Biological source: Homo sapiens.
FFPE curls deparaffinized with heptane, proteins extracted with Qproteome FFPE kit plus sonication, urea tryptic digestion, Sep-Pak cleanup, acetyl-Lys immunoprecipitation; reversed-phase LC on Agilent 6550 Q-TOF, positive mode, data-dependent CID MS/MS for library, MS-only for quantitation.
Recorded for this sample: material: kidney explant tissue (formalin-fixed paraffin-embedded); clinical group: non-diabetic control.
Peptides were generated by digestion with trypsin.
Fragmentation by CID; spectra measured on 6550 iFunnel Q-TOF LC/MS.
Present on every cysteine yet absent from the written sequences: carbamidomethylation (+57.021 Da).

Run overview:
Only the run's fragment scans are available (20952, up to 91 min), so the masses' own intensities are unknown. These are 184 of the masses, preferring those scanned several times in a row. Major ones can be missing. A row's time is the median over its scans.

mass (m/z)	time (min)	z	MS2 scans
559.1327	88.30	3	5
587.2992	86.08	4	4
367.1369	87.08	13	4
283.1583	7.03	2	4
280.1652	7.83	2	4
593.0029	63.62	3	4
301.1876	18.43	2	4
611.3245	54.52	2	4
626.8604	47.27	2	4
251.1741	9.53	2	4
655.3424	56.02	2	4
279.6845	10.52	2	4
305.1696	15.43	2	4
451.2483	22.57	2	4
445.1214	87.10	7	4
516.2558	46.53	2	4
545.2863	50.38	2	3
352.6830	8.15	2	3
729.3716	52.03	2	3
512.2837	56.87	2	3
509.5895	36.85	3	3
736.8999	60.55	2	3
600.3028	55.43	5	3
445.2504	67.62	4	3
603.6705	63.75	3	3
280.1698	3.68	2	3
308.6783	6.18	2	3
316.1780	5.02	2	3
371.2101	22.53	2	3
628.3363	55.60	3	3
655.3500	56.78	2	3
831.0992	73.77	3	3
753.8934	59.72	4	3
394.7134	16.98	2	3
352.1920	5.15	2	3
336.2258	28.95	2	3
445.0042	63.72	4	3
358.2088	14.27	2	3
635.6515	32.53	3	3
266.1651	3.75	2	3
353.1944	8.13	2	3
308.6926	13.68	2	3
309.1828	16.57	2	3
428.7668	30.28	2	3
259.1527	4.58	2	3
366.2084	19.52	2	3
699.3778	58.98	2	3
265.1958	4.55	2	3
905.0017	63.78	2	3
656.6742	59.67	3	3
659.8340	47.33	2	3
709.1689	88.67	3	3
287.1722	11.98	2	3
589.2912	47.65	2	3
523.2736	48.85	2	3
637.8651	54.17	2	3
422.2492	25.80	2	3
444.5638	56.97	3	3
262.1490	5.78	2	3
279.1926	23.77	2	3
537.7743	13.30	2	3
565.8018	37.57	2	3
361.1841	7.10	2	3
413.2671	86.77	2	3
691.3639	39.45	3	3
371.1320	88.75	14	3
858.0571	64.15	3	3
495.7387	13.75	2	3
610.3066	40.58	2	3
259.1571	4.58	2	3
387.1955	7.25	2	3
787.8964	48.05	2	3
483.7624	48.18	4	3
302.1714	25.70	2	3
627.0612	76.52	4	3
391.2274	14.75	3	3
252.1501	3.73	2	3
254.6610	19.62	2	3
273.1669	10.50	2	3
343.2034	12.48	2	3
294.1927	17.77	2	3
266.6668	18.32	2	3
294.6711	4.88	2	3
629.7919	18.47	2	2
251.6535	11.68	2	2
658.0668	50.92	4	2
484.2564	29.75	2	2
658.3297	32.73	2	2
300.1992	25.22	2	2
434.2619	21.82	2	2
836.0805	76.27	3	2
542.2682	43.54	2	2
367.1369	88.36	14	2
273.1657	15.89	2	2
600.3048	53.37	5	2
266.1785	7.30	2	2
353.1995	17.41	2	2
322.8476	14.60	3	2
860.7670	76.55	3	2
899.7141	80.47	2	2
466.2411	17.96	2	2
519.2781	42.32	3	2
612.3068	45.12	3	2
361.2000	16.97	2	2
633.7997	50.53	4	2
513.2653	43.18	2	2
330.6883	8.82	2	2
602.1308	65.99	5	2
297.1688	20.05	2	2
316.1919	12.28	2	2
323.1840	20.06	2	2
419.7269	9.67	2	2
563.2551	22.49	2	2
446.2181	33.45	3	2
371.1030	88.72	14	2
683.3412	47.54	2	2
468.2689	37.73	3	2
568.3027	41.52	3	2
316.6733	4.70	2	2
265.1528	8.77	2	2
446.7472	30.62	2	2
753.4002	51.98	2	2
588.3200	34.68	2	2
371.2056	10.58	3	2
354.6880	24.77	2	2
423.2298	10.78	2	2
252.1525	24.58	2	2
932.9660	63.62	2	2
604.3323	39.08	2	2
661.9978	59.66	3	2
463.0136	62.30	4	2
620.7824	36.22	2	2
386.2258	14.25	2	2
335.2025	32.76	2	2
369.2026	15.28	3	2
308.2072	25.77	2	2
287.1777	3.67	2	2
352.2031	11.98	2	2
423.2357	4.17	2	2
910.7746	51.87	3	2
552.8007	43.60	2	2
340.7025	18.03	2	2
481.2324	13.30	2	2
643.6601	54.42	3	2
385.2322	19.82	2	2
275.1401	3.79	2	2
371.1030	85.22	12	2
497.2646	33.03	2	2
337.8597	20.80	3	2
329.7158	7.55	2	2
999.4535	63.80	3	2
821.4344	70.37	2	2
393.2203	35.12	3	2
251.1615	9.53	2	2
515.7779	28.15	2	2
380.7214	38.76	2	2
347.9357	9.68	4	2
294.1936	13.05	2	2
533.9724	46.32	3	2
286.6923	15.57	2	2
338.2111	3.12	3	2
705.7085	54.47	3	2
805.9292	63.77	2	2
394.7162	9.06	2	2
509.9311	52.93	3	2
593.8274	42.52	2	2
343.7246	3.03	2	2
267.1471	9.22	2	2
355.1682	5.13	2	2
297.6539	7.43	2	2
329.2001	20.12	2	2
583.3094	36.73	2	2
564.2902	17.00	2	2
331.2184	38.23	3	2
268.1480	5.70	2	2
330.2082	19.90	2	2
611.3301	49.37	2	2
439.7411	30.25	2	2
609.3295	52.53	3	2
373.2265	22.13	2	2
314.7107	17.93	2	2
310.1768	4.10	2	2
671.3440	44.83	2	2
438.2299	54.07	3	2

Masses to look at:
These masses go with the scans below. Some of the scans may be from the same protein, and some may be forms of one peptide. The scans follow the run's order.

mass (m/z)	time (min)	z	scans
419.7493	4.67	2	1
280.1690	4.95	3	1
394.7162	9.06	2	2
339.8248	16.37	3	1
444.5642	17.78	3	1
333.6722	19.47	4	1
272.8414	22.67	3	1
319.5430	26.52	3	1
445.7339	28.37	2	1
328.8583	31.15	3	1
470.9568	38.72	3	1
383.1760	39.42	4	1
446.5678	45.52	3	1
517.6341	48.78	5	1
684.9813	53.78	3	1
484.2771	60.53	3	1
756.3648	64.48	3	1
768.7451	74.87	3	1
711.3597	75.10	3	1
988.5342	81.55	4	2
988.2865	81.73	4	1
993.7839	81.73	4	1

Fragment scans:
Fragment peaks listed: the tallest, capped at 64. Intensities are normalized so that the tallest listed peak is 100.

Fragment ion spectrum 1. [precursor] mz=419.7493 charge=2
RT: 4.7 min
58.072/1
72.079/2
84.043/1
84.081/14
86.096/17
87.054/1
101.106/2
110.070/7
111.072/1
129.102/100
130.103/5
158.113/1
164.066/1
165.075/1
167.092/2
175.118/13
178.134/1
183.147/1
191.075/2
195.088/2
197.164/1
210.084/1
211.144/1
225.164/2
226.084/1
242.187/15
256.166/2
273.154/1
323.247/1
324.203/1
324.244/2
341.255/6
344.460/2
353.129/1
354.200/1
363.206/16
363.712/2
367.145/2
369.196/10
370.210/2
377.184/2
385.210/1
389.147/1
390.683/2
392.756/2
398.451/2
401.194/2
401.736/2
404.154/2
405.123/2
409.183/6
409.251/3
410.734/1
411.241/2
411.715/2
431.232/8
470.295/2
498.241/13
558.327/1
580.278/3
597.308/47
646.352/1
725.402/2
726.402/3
Ion assignments: y_1+ at 175.118, y_3+ at 369.196, y_4+ at 498.241, y_5+ at 597.308, y_6+ at 725.402, y_6++ at 363.206, b_2+ at 242.187, b_3+ at 341.255, b_4+ at 470.295, y_5-NH3+ at 580.278, y_6-H2O++ at 354.200, b_3-H2O+ at 323.247, internal GH-CO at 167.092, internal GH at 195.088, immonium V at 72.079, immonium E-H2O at 84.043, immonium K-NH3 at 84.081, immonium L/I at 86.096, immonium K at 101.106, immonium H at 110.070
Proposed sequence: LKVEGHR, 0.99
From: Aminoacylase-1 (ACY1, Q03154)

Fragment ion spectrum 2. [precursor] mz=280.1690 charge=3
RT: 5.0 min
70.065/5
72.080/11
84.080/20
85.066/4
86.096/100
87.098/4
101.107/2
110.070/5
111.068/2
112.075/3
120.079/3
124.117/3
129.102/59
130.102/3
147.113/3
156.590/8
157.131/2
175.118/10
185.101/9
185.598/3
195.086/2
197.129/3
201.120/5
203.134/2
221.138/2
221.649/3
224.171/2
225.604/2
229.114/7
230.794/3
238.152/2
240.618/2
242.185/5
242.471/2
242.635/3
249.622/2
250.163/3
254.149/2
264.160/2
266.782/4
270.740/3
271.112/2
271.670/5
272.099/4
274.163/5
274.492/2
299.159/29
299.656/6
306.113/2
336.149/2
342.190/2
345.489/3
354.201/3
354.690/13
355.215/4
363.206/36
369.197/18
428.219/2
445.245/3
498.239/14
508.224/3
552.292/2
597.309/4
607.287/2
The same neutral mass as scan 1, in a different charge state and at about the same time. Recurring here: scan 1's b_2+, y_1+, y_3+, y_4+, y_5+ and y_6++.
Ion assignments: y_1+ at 175.118, y_2++ at 156.590, y_3+ at 369.197, y_3++ at 185.101, y_4+ at 498.239, y_4++ at 249.622, y_5+ at 597.309, y_5++ at 299.159, y_6++ at 363.206, y_6+++ at 242.471, b_2+ at 242.185, b_5++ at 264.160, y_4-H2O++ at 240.618, y_6-H2O++ at 354.201, y_6-NH3++ at 354.690, b_2-H2O+ at 224.171, precursor-H2O+++ at 274.163, precursor-NH3+++ at 274.492, internal GH at 195.086, immonium V at 72.080, immonium K-NH3 at 84.080, immonium L/I at 86.096, immonium K at 101.107, immonium H at 110.070
Proposed sequence: LKVEGHR, 0.99
From: Aminoacylase-1 (ACY1, Q03154)

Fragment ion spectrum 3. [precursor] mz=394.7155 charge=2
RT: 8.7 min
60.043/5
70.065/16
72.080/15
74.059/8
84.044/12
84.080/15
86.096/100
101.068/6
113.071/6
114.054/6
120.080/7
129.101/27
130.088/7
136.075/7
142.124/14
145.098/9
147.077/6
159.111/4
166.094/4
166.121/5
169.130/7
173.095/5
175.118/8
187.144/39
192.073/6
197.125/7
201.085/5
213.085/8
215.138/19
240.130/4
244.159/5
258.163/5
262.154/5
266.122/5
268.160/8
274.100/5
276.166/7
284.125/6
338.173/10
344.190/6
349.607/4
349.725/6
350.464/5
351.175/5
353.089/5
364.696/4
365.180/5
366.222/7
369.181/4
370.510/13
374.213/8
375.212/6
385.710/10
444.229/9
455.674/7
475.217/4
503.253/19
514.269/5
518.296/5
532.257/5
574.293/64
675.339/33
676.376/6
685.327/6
Ion assignments: y_1+ at 175.118, y_3+ at 374.213, y_4+ at 503.253, y_5+ at 574.293, y_6+ at 675.339, y_6++ at 338.173, b_2+ at 215.138, b_2-H2O+ at 197.125, b_3-H2O+ at 268.160, a_2+ at 187.144, precursor-H2O++ at 385.710, internal AE at 201.085, immonium T at 74.059, immonium E-H2O at 84.044, immonium L/I at 86.096
Proposed sequence: LTAEQAR, 0.98
From: Laminin subunit alpha-5 (LAMA5, O15230)

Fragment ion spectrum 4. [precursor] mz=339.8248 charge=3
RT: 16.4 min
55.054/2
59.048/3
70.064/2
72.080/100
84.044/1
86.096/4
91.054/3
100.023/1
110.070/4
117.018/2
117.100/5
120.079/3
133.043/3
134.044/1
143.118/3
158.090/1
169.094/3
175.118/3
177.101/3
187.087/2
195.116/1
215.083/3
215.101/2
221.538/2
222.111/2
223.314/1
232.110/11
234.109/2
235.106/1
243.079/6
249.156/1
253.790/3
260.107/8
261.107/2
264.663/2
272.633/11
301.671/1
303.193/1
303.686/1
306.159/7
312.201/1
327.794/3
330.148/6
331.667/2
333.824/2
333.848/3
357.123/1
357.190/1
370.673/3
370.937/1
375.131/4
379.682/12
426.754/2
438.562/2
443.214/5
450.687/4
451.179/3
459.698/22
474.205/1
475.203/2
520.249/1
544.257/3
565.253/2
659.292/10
Ion assignments: y_1+ at 175.118, y_2+ at 306.159, y_3+ at 443.214, y_3++ at 222.111, y_4+ at 544.257, y_4++ at 272.633, y_5+ at 659.292, y_5++ at 330.148, y_6++ at 379.682, y_7++ at 459.698, b_2+ at 260.107, b_4+ at 474.205, y_1-NH3+ at 158.090, y_6-H2O++ at 370.673, y_7-H2O++ at 450.687, y_7-NH3++ at 451.179, a_2+ at 232.110, precursor-H2O+++ at 333.824, internal VD at 215.101, internal CVD at 375.131, immonium V at 72.080, immonium H at 110.070, immonium C(cam) at 133.043
Proposed sequence: VCVDTHMR, 0.99
From: Fibrillin-1 (FBN1, P35555) (or a close relative)

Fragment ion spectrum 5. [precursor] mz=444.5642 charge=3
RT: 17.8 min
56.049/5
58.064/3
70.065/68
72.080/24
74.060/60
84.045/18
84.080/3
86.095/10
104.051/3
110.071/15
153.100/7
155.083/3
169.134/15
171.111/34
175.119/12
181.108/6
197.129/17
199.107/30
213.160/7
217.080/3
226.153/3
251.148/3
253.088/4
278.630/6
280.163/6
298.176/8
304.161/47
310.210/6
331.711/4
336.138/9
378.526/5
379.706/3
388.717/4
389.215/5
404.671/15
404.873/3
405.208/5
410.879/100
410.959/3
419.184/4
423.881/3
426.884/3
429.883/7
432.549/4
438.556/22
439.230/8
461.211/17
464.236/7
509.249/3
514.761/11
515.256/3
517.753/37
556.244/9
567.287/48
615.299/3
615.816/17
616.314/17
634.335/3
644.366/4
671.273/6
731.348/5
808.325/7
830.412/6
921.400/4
Ion assignments: y_1+ at 175.119, y_2+ at 304.161, y_3+ at 419.184, y_4+ at 556.244, y_4++ at 278.630, y_5+ at 671.273, y_5++ at 336.138, y_6+ at 808.325, y_6++ at 404.671, y_7+ at 921.400, y_7++ at 461.211, y_8++ at 517.753, y_9++ at 567.287, y_9+++ at 378.526, y_10++ at 615.816, y_10+++ at 410.879, b_2+ at 199.107, b_3+ at 298.176, b_7++ at 388.717, b_9++ at 514.761, y_8-NH3++ at 509.249, b_3-H2O+ at 280.163, b_7-H2O++ at 379.706, a_1+ at 74.060, a_2+ at 171.111, precursor-H2O+++ at 438.556, internal PV-CO at 169.134, internal PV at 197.129, internal VL at 213.160, internal LH at 251.148, internal PVL at 310.210, immonium P at 70.065, immonium V at 72.080, immonium E-H2O at 84.045, immonium L/I at 86.095, immonium H at 110.071, y_10++ isotope at 616.314
Proposed sequence: TPVLLHDHDER, 0.99
From: Aminoacylase-1 (ACY1, Q03154)

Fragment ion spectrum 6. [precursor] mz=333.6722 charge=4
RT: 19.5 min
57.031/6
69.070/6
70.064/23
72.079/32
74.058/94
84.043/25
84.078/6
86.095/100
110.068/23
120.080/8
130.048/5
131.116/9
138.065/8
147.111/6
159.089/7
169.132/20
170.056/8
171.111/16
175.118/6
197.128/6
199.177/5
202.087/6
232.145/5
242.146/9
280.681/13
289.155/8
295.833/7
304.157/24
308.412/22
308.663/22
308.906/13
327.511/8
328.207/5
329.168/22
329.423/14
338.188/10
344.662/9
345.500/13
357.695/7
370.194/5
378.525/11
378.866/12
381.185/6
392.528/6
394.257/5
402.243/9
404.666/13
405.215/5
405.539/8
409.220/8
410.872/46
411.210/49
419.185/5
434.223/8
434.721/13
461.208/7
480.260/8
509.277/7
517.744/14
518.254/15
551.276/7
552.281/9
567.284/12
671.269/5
The same neutral mass as scan 5, in a different charge state, but 2 min later. The peaks in common include that scan's y_3+, y_5+, y_6++, y_7++, y_8++, y_9++, y_9+++ and y_10+++.
Ion assignments: y_1+ at 175.118, y_2+ at 304.157, y_3+ at 419.185, y_5+ at 671.269, y_6++ at 404.666, y_7++ at 461.208, y_8++ at 517.744, y_8+++ at 345.500, y_9++ at 567.284, y_9+++ at 378.525, y_10+++ at 410.872, a_1+ at 74.058, a_2+ at 171.111, precursor-H2O++++ at 329.168, immonium P at 70.064, immonium V at 72.079, immonium E-H2O at 84.043, immonium L/I at 86.095, immonium H at 110.068, y_10+++ isotope at 411.210
Proposed sequence: TPVLLHDHDER, 0.99
From: Aminoacylase-1 (ACY1, Q03154)

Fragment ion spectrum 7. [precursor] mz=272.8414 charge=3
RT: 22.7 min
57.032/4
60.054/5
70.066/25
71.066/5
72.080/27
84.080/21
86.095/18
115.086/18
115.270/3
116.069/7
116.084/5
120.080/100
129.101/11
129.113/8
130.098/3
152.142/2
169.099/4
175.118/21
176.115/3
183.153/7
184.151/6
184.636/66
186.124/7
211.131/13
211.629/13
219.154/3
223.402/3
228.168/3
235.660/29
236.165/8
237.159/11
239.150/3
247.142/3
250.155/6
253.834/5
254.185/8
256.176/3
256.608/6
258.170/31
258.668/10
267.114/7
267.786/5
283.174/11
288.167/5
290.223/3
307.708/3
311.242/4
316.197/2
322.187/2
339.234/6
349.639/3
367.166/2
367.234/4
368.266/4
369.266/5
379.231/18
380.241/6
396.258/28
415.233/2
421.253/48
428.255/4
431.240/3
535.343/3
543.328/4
Ion assignments: y_1+ at 175.118, y_3+ at 421.253, y_3++ at 211.131, y_5++ at 316.197, y_6++ at 380.241, y_6+++ at 253.834, b_2+ at 186.124, b_3+ at 283.174, b_4+ at 396.258, b_5+ at 543.328, y_2-H2O+ at 256.176, b_2-NH3+ at 169.099, b_4-NH3+ at 379.231, a_4+ at 368.266, internal FV at 247.142, internal KPL at 339.234, immonium P at 70.066, immonium V at 72.080, immonium K-NH3 at 84.080, immonium L/I at 86.095, immonium F at 120.080, immonium R at 129.113
Proposed sequence: GKPLFVR, 0.99
From: Putative cytochrome b-c1 complex subunit Rieske-like protein 1 (UQCRFS1P1, P0C7P4) (or a close relative)

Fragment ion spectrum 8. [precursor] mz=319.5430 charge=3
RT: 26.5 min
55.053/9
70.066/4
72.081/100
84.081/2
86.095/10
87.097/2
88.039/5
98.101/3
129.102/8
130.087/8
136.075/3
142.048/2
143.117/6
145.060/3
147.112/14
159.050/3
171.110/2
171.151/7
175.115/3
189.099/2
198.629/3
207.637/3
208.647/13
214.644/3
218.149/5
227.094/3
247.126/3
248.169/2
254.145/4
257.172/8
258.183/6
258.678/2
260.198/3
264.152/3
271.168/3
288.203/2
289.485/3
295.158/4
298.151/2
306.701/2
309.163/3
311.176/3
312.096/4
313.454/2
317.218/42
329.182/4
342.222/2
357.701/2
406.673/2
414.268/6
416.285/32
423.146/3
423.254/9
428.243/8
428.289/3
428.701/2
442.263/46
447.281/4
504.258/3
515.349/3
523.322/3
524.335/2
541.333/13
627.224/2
Ion assignments: y_1+ at 147.112, y_2+ at 218.149, y_3+ at 317.218, y_4+ at 416.285, y_4++ at 208.647, b_2+ at 171.110, b_5+ at 541.333, b_5++ at 271.168, y_1-H2O+ at 129.102, y_1-NH3+ at 130.087, b_5-H2O+ at 523.322, a_2+ at 143.117, immonium V at 72.081, immonium K-NH3 at 84.081, immonium L/I at 86.095
Proposed sequence: GLELKVVAK, 0.90
From: Putative C-mannosyltransferase DPY19L2P1 (DPY19L2P1, Q6NXN4)

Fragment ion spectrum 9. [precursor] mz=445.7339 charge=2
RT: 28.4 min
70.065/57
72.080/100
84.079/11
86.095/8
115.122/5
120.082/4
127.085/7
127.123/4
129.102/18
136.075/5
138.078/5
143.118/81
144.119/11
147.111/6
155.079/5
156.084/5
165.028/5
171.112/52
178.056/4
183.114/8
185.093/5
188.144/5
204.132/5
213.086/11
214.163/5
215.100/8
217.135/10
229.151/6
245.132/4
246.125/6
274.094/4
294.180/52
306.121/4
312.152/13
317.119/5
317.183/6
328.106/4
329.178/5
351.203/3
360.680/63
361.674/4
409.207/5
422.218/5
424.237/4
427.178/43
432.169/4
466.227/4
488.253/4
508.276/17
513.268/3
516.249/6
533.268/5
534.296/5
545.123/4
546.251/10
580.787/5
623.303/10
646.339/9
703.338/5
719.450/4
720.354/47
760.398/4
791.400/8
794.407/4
Ion assignments: y_1+ at 147.111, y_2+ at 294.180, y_3+ at 409.207, y_4+ at 508.276, y_5+ at 623.303, y_5++ at 312.152, y_6+ at 720.354, y_6++ at 360.680, y_7+ at 791.400, b_2+ at 171.112, y_1-H2O+ at 129.102, y_4-NH3++ at 246.125, y_6-NH3+ at 703.338, a_2+ at 143.118, internal PD-CO at 185.093, internal PD at 213.086, internal DV at 215.100, internal PDVD at 427.178, immonium P at 70.065, immonium V at 72.080, immonium K-NH3 at 84.079, immonium F at 120.082
Proposed sequence: VAPDVDFK, 0.99
From: Aminoacylase-1 (ACY1, Q03154)

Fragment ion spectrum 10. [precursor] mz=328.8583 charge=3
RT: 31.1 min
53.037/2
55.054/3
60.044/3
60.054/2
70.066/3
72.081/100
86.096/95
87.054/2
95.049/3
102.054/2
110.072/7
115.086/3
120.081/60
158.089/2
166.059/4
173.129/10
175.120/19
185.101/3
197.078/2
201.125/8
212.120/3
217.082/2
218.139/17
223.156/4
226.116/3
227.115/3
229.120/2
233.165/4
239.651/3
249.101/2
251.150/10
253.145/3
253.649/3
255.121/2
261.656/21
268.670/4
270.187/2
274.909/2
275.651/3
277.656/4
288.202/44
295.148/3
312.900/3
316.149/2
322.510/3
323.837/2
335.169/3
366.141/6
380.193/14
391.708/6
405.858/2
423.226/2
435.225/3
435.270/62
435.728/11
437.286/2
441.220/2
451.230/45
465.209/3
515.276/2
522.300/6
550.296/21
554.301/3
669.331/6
Ion assignments: y_1+ at 175.120, y_2+ at 288.202, y_3+ at 435.270, y_3++ at 218.139, b_2+ at 251.150, b_3+ at 380.193, b_4+ at 451.230, b_4++ at 226.116, b_5+ at 550.296, b_5++ at 275.651, a_2+ at 223.156, a_5+ at 522.300, immonium V at 72.081, immonium L/I at 86.096, immonium E at 102.054, immonium H at 110.072, immonium F at 120.081
Proposed sequence: LHEAVFLR, 0.99
From: Aminoacylase-1 (ACY1, Q03154)

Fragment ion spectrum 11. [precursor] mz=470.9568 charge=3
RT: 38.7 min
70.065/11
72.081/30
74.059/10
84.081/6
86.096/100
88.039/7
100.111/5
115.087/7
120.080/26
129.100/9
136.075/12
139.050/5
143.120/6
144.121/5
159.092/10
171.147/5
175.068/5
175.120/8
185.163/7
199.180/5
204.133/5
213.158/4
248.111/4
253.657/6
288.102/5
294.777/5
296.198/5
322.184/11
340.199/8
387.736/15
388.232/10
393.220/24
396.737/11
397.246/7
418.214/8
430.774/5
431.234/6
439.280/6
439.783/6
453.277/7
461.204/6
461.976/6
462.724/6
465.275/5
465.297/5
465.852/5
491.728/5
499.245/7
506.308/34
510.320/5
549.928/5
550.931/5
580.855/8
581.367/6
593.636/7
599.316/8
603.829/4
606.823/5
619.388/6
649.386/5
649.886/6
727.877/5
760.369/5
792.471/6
Ion assignments: y_1+ at 175.120, y_2+ at 322.184, y_3+ at 393.220, y_4+ at 506.308, y_4++ at 253.657, y_5+ at 619.388, y_10++ at 580.855, y_11++ at 649.386, b_5++ at 296.198, b_7+ at 792.471, b_7++ at 396.737, b_8++ at 453.277, b_7-H2O++ at 387.736, b_7-NH3++ at 388.232, precursor-NH3+++ at 465.275, immonium V at 72.081, immonium L/I at 86.096, immonium F at 120.080, y_11++ isotope at 649.886
Proposed sequence: LHK[Methyl]VVNSILAFR, 0.85
From: Aminoacylase-1 (ACY1, Q03154)

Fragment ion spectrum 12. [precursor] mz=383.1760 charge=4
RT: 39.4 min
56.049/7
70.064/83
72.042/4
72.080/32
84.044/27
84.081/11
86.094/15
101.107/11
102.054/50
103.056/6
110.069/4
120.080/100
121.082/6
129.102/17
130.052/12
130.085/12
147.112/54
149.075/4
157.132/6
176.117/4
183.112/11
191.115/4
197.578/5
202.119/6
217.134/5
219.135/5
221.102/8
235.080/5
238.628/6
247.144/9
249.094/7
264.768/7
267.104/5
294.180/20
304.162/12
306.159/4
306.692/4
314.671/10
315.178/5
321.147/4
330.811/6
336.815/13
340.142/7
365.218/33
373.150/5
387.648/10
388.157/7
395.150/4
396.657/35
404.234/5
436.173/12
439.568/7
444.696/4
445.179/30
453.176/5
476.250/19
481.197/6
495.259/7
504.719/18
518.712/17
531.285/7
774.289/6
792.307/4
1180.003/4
Ion assignments: y_1+ at 147.112, y_2+ at 294.180, y_3+ at 365.218, y_3++ at 183.112, b_2+ at 267.104, b_6+ at 792.307, b_6++ at 396.657, b_6+++ at 264.768, b_7++ at 445.179, b_8++ at 518.712, y_1-H2O+ at 129.102, y_1-NH3+ at 130.085, y_4-H2O+ at 476.250, y_4-H2O++ at 238.628, b_2-H2O+ at 249.094, b_6-H2O+ at 774.289, b_6-H2O++ at 387.648, b_7-H2O++ at 436.173, a_1+ at 102.054, immonium P at 70.064, immonium E-H2O at 84.044, immonium K-NH3 at 84.081, immonium K at 101.107, immonium H at 110.069, immonium F at 120.080, a_1+ isotope at 103.056, immonium F isotope at 121.082
Proposed sequence: EHWSHDPFEAFK, 0.99
From: Aminoacylase-1 (ACY1, Q03154)

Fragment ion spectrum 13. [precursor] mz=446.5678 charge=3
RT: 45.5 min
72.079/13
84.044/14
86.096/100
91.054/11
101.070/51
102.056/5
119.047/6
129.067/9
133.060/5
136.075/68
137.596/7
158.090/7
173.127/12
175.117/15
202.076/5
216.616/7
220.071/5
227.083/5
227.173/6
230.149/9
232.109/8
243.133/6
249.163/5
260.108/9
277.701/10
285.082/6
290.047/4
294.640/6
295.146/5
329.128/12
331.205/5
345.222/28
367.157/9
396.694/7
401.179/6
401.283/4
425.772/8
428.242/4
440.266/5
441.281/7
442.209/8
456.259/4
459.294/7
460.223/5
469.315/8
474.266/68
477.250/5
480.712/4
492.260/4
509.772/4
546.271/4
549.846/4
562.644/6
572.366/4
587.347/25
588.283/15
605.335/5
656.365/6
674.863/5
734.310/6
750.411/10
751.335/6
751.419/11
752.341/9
Ion assignments: y_1+ at 175.117, y_2++ at 137.596, y_3+ at 345.222, y_4+ at 474.266, y_5+ at 587.347, y_6+ at 750.411, b_2+ at 260.108, b_4+ at 460.223, b_5+ at 588.283, b_6+ at 751.335, y_1-NH3+ at 158.090, y_4-H2O+ at 456.259, b_3-H2O+ at 329.128, b_4-H2O+ at 442.209, b_6-NH3+ at 734.310, a_2+ at 232.109, internal LE at 243.133, immonium V at 72.079, immonium E-H2O at 84.044, immonium L/I at 86.096, immonium Q at 101.070, immonium E at 102.056, immonium Y at 136.075
Proposed sequence: CVSIQYLEAVR, 0.99
From: Aminoacylase-1 (ACY1, Q03154)

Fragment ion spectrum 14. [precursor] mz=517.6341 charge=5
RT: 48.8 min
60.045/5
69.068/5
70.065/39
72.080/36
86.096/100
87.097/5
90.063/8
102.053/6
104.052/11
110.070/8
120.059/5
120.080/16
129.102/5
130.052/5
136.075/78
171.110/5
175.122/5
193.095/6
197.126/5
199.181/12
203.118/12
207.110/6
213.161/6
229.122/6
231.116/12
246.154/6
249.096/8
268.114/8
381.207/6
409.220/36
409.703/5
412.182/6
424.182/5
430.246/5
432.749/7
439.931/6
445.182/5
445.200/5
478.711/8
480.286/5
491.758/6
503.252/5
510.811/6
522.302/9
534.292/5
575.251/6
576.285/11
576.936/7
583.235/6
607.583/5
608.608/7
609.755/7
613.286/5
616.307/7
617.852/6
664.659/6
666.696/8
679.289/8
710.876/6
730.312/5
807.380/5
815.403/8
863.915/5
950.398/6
Ion assignments: y_1+ at 175.122, y_2+ at 246.154, y_3+ at 409.220, y_4+ at 522.302, b_7++ at 445.182, b_9++ at 583.235, b_16++ at 950.398, b_2-H2O+ at 249.096, b_10-H2O++ at 609.755, a_1+ at 102.053, immonium S at 60.045, immonium P at 70.065, immonium L/I at 86.096, immonium H at 110.070, immonium F at 120.080, immonium Y at 136.075
Proposed sequence: EHWSHDPFEAFKDSEGYIYAR, 0.90
From: Aminoacylase-1 (ACY1, Q03154)

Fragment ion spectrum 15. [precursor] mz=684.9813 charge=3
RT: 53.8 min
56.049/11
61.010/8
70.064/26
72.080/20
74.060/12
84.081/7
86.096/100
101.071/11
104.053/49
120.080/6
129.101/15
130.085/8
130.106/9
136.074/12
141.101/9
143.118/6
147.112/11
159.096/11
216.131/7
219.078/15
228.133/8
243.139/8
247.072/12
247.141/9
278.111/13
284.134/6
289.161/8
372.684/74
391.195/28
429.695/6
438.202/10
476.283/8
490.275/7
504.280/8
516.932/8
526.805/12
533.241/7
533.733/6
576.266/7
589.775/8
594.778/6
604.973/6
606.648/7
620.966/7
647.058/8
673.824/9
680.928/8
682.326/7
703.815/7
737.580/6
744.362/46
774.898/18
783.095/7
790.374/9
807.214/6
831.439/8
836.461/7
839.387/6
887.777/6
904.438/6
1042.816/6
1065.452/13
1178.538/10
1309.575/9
Ion assignments: y_2+ at 289.161, y_5+ at 576.266, y_7+ at 744.362, y_7++ at 372.684, y_8++ at 438.202, y_14++ at 790.374, b_2+ at 247.072, b_9+ at 1065.452, b_10+ at 1178.538, b_11+ at 1309.575, y_8-NH3++ at 429.695, a_2+ at 219.078, internal NL at 228.133, immonium P at 70.064, immonium T at 74.060, immonium L/I at 86.096, immonium M at 104.053
Proposed sequence: DMNLTLEPEIMPAATDNR, carrying a sodium ion in place of a proton (+21.982 Da) at an undetermined site, 0.40
From: Aminoacylase-1 (ACY1, Q03154), if the peptide is right

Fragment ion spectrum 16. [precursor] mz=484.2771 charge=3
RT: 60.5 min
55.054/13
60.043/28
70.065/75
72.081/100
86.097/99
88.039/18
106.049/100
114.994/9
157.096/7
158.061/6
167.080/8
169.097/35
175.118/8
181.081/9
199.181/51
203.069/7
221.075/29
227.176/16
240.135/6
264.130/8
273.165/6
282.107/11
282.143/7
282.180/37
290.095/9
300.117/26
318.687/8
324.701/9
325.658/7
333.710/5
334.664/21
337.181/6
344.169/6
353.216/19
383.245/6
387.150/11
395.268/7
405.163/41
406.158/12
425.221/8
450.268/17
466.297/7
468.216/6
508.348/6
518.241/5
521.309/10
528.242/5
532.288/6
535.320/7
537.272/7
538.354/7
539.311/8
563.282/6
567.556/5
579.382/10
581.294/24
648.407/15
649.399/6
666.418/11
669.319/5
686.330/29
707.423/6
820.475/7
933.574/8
Ion assignments: y_1+ at 106.049, y_2+ at 221.075, y_4+ at 405.163, y_5+ at 518.241, y_7+ at 686.330, b_2+ at 227.176, b_4+ at 395.268, b_5+ at 508.348, b_6+ at 579.382, b_7+ at 666.418, b_10+ at 933.574, y_1-H2O+ at 88.039, y_2-H2O+ at 203.069, y_3-H2O+ at 290.095, y_4-H2O+ at 387.150, b_7-H2O+ at 648.407, a_2+ at 199.181, internal PA at 169.097, internal PSD-H2O at 282.107, internal LPA at 282.180, internal PSD at 300.117, internal PALA at 353.216, internal PALPSD at 581.294, immonium S at 60.043, immonium P at 70.065, immonium V at 72.081, immonium L/I at 86.097
Proposed sequence: LLPALASVPALPSDS, 0.99
From: Aminoacylase-1 (ACY1, Q03154)

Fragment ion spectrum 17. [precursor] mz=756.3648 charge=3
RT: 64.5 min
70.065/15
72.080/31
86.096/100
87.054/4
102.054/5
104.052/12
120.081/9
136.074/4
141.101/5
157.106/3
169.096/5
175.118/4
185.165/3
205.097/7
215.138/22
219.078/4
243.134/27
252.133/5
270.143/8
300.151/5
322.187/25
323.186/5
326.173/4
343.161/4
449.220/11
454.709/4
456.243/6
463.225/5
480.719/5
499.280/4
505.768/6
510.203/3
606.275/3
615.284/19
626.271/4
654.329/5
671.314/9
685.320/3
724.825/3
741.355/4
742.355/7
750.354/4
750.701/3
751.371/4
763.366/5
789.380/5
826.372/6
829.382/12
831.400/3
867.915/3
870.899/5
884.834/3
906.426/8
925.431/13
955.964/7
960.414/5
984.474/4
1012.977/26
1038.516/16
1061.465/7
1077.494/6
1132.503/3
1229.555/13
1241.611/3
Ion assignments: no assignments
Proposed sequence: unknown

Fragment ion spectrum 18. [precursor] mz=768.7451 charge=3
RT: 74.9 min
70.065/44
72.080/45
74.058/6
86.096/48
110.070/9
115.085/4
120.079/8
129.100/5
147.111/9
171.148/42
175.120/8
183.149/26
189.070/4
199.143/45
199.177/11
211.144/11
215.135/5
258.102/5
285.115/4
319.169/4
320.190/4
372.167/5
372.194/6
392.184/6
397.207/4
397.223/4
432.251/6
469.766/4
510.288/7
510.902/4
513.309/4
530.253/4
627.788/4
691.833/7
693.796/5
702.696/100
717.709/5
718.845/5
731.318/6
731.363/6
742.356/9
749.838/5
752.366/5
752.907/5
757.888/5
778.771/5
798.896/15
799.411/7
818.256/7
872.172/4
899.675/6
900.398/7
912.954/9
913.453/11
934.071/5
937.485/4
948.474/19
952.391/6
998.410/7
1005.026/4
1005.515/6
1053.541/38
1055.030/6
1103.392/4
Ion assignments: y_1+ at 175.120, y_3+ at 319.169, y_4+ at 432.251, y_12++ at 691.833, y_13++ at 742.356, y_14++ at 798.896, y_16++ at 912.954, y_17++ at 948.474, y_18++ at 1005.026, y_19++ at 1053.541, y_19+++ at 702.696, b_2+ at 199.143, a_2+ at 171.148, internal PL-CO at 183.149, internal PL at 211.144, internal PLAD at 397.207, internal PLADI at 510.288, immonium P at 70.065, immonium V at 72.080, immonium T at 74.058, immonium L/I at 86.096, immonium F at 120.079, y_16++ isotope at 913.453
Proposed sequence: VVPLADIITPNQFEAELLSGR + a sodium ion in place of a proton (+21.982 Da) (site open), 0.90
From: Pyridoxal kinase (PDXK, O00764)

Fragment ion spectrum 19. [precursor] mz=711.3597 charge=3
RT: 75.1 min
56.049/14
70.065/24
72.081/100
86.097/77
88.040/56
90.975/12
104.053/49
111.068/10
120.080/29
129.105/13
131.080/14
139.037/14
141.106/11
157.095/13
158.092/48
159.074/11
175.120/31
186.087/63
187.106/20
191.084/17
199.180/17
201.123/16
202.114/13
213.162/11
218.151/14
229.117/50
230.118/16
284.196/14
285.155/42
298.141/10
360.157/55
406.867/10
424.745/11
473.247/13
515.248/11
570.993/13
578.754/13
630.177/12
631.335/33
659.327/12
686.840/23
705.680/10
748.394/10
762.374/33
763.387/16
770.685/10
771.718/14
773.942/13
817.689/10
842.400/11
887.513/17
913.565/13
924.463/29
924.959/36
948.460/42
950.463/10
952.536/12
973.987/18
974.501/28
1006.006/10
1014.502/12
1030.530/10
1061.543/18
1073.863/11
Ion assignments: no assignments
Proposed sequence: not identified

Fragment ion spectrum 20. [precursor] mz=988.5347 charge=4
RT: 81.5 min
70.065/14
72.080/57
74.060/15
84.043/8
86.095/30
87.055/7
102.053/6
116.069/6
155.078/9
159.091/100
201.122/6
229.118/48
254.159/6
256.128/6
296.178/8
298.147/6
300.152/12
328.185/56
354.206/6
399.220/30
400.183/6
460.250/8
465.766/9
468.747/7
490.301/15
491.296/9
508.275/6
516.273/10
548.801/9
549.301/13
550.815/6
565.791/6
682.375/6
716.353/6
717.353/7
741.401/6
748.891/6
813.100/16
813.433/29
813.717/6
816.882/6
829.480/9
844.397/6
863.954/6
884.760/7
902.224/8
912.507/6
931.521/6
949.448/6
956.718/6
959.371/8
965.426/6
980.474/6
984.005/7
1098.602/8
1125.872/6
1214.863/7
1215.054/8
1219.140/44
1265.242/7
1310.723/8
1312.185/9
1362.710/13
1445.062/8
Ion assignments: y_1++ at 74.060, y_4+ at 490.301, y_23++ at 1219.140, y_23+++ at 813.100, y_24++ at 1312.185, y_25++ at 1362.710, b_2+ at 229.118, b_3+ at 328.185, b_4+ at 399.220, b_7+ at 716.353, b_13-H2O+ at 1310.723, a_2+ at 201.122, internal PGT at 256.128, internal EVA at 300.152, immonium P at 70.065, immonium V at 72.080, immonium E-H2O at 84.043, immonium L/I at 86.095, immonium N at 87.055, immonium W at 159.091, y_23+++ isotope at 813.433
Proposed sequence: VEVAPGYVVTVLTWPGTN[Deamidated]PTLSSILLNSHTDVVPVFK, 0.45; alternatively VEVAPGYVVTVLTWPGTNPTLSSILLN[Deamidated]SHTDVVPVFK, 0.30
The peaks do not settle the modification site.
From: Aminoacylase-1 (ACY1, Q03154), if the peptide is right

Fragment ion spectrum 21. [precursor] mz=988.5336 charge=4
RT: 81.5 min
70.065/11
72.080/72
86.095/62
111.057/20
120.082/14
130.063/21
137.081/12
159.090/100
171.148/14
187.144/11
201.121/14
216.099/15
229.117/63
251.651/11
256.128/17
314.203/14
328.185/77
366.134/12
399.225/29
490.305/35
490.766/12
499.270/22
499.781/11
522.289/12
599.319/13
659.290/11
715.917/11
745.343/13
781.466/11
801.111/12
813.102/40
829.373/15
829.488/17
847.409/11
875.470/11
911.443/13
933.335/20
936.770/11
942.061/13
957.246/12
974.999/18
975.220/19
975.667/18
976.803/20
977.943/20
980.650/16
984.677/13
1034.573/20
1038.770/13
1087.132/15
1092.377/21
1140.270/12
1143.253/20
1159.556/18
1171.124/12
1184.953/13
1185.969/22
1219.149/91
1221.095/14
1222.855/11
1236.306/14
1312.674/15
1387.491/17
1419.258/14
Ion assignments: y_4+ at 490.305, y_19++ at 1034.573, y_23++ at 1219.149, y_23+++ at 813.102, y_26++ at 1419.258, y_33+++ at 1184.953, b_2+ at 229.117, b_3+ at 328.185, b_4+ at 399.225, a_2+ at 201.121, internal TN at 216.099, internal PGT at 256.128, immonium P at 70.065, immonium V at 72.080, immonium L/I at 86.095, immonium F at 120.082, immonium W at 159.090
Proposed sequence: VEVAPGYVVTVLTWPGTNPTLSSILLN[Deamidated]SHTDVVPVFK, 0.35
From: Aminoacylase-1 (ACY1, Q03154), if the peptide is right

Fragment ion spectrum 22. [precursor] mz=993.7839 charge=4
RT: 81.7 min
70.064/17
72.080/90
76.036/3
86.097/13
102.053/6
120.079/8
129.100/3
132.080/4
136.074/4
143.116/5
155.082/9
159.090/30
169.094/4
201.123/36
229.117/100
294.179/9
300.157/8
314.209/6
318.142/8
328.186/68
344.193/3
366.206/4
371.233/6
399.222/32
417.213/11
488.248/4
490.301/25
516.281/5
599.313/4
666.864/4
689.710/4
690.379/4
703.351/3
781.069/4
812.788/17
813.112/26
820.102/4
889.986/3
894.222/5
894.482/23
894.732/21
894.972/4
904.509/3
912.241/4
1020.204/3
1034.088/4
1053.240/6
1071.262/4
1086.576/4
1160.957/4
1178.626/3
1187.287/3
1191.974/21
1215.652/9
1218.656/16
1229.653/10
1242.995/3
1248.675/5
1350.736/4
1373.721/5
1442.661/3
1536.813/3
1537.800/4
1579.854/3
Ion assignments: no assignments
Proposed sequence: unassigned

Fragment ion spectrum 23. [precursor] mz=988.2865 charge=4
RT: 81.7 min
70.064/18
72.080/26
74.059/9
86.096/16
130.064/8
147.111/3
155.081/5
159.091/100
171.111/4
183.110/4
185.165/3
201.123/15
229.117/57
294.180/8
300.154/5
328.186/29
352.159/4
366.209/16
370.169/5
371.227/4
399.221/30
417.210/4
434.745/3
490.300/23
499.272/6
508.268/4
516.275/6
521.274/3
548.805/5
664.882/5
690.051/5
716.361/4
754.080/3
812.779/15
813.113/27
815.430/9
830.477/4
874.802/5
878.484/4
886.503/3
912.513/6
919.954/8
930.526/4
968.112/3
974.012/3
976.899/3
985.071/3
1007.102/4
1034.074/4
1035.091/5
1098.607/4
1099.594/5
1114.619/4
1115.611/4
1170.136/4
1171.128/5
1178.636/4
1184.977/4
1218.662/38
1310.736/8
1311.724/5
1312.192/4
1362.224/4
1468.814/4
Ion assignments: y_1+ at 147.111, y_1++ at 74.059, y_2+ at 294.180, y_4+ at 490.300, y_13+ at 1468.814, y_16++ at 878.484, y_19++ at 1034.074, y_22++ at 1170.136, y_23++ at 1218.662, y_23+++ at 812.779, y_24++ at 1311.724, y_24+++ at 874.802, y_25++ at 1362.224, b_2+ at 229.117, b_3+ at 328.186, b_4+ at 399.221, b_7+ at 716.361, b_8+ at 815.430, b_11+ at 1114.619, y_8-H2O+ at 886.503, b_13-H2O+ at 1310.736, a_2+ at 201.123, a_4+ at 371.227, internal PG at 155.081, internal VA at 171.111, internal EVA at 300.154, internal PGTN at 370.169, internal PGYV at 417.210, immonium P at 70.064, immonium V at 72.080, immonium L/I at 86.096, immonium W at 159.091, y_23+++ isotope at 813.113
Proposed sequence: VEVAPGYVVTVLTWPGTNPTLSSILLNSHTDVVPVFK, 0.90
From: Aminoacylase-1 (ACY1, Q03154)

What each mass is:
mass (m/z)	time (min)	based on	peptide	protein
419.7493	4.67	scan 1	LKVEGHR	ACY1
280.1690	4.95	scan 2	LKVEGHR	ACY1
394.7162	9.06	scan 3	LTAEQAR	LAMA5
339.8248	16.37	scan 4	VCVDTHMR	FBN1 (or a close relative)
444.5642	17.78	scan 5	TPVLLHDHDER	ACY1
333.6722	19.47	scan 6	TPVLLHDHDER	ACY1
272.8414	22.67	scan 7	GKPLFVR	UQCRFS1P1 (or a close relative)
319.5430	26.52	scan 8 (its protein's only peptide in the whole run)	GLELKVVAK	DPY19L2P1 (rests on one peptide)
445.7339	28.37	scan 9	VAPDVDFK	ACY1
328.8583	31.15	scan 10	LHEAVFLR	ACY1
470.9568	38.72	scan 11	LHK[Methyl]VVNSILAFR	ACY1
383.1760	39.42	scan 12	EHWSHDPFEAFK	ACY1
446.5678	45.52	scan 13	CVSIQYLEAVR	ACY1
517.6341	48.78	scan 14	EHWSHDPFEAFKDSEGYIYAR	ACY1
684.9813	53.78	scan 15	DMNLTLEPEIMPAATDNR, carrying a sodium ion in place of a proton (+21.982 Da) at an undetermined site (only a guess)	ACY1, if the peptide is right
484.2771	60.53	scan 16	LLPALASVPALPSDS	ACY1
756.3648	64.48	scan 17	unassigned	-
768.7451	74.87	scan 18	VVPLADIITPNQFEAELLSGR and a sodium ion in place of a proton (+21.982 Da), position not fixed by the fragments	PDXK
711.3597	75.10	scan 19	unassigned	-
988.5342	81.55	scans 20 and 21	VEVAPGYVVTVLTWPGTN[Deamidated]PTLSSILLNSHTDVVPVFK (only a guess)	ACY1, if the peptide is right
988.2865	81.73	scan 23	VEVAPGYVVTVLTWPGTNPTLSSILLNSHTDVVPVFK	ACY1
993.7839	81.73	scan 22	unassigned	-

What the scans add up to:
- Scans 1, 2, 5, 6, 9, 10, 11, 12, 13, 14, 16 and 23: 10 peptides of Aminoacylase-1 (ACY1, Q03154). These scans cover residues 52-109, 116-126, 128-134, 219-230, 277-284, 368-386 and 394-408 of its 408 residues. Scans 15, 20 and 21 may belong here too.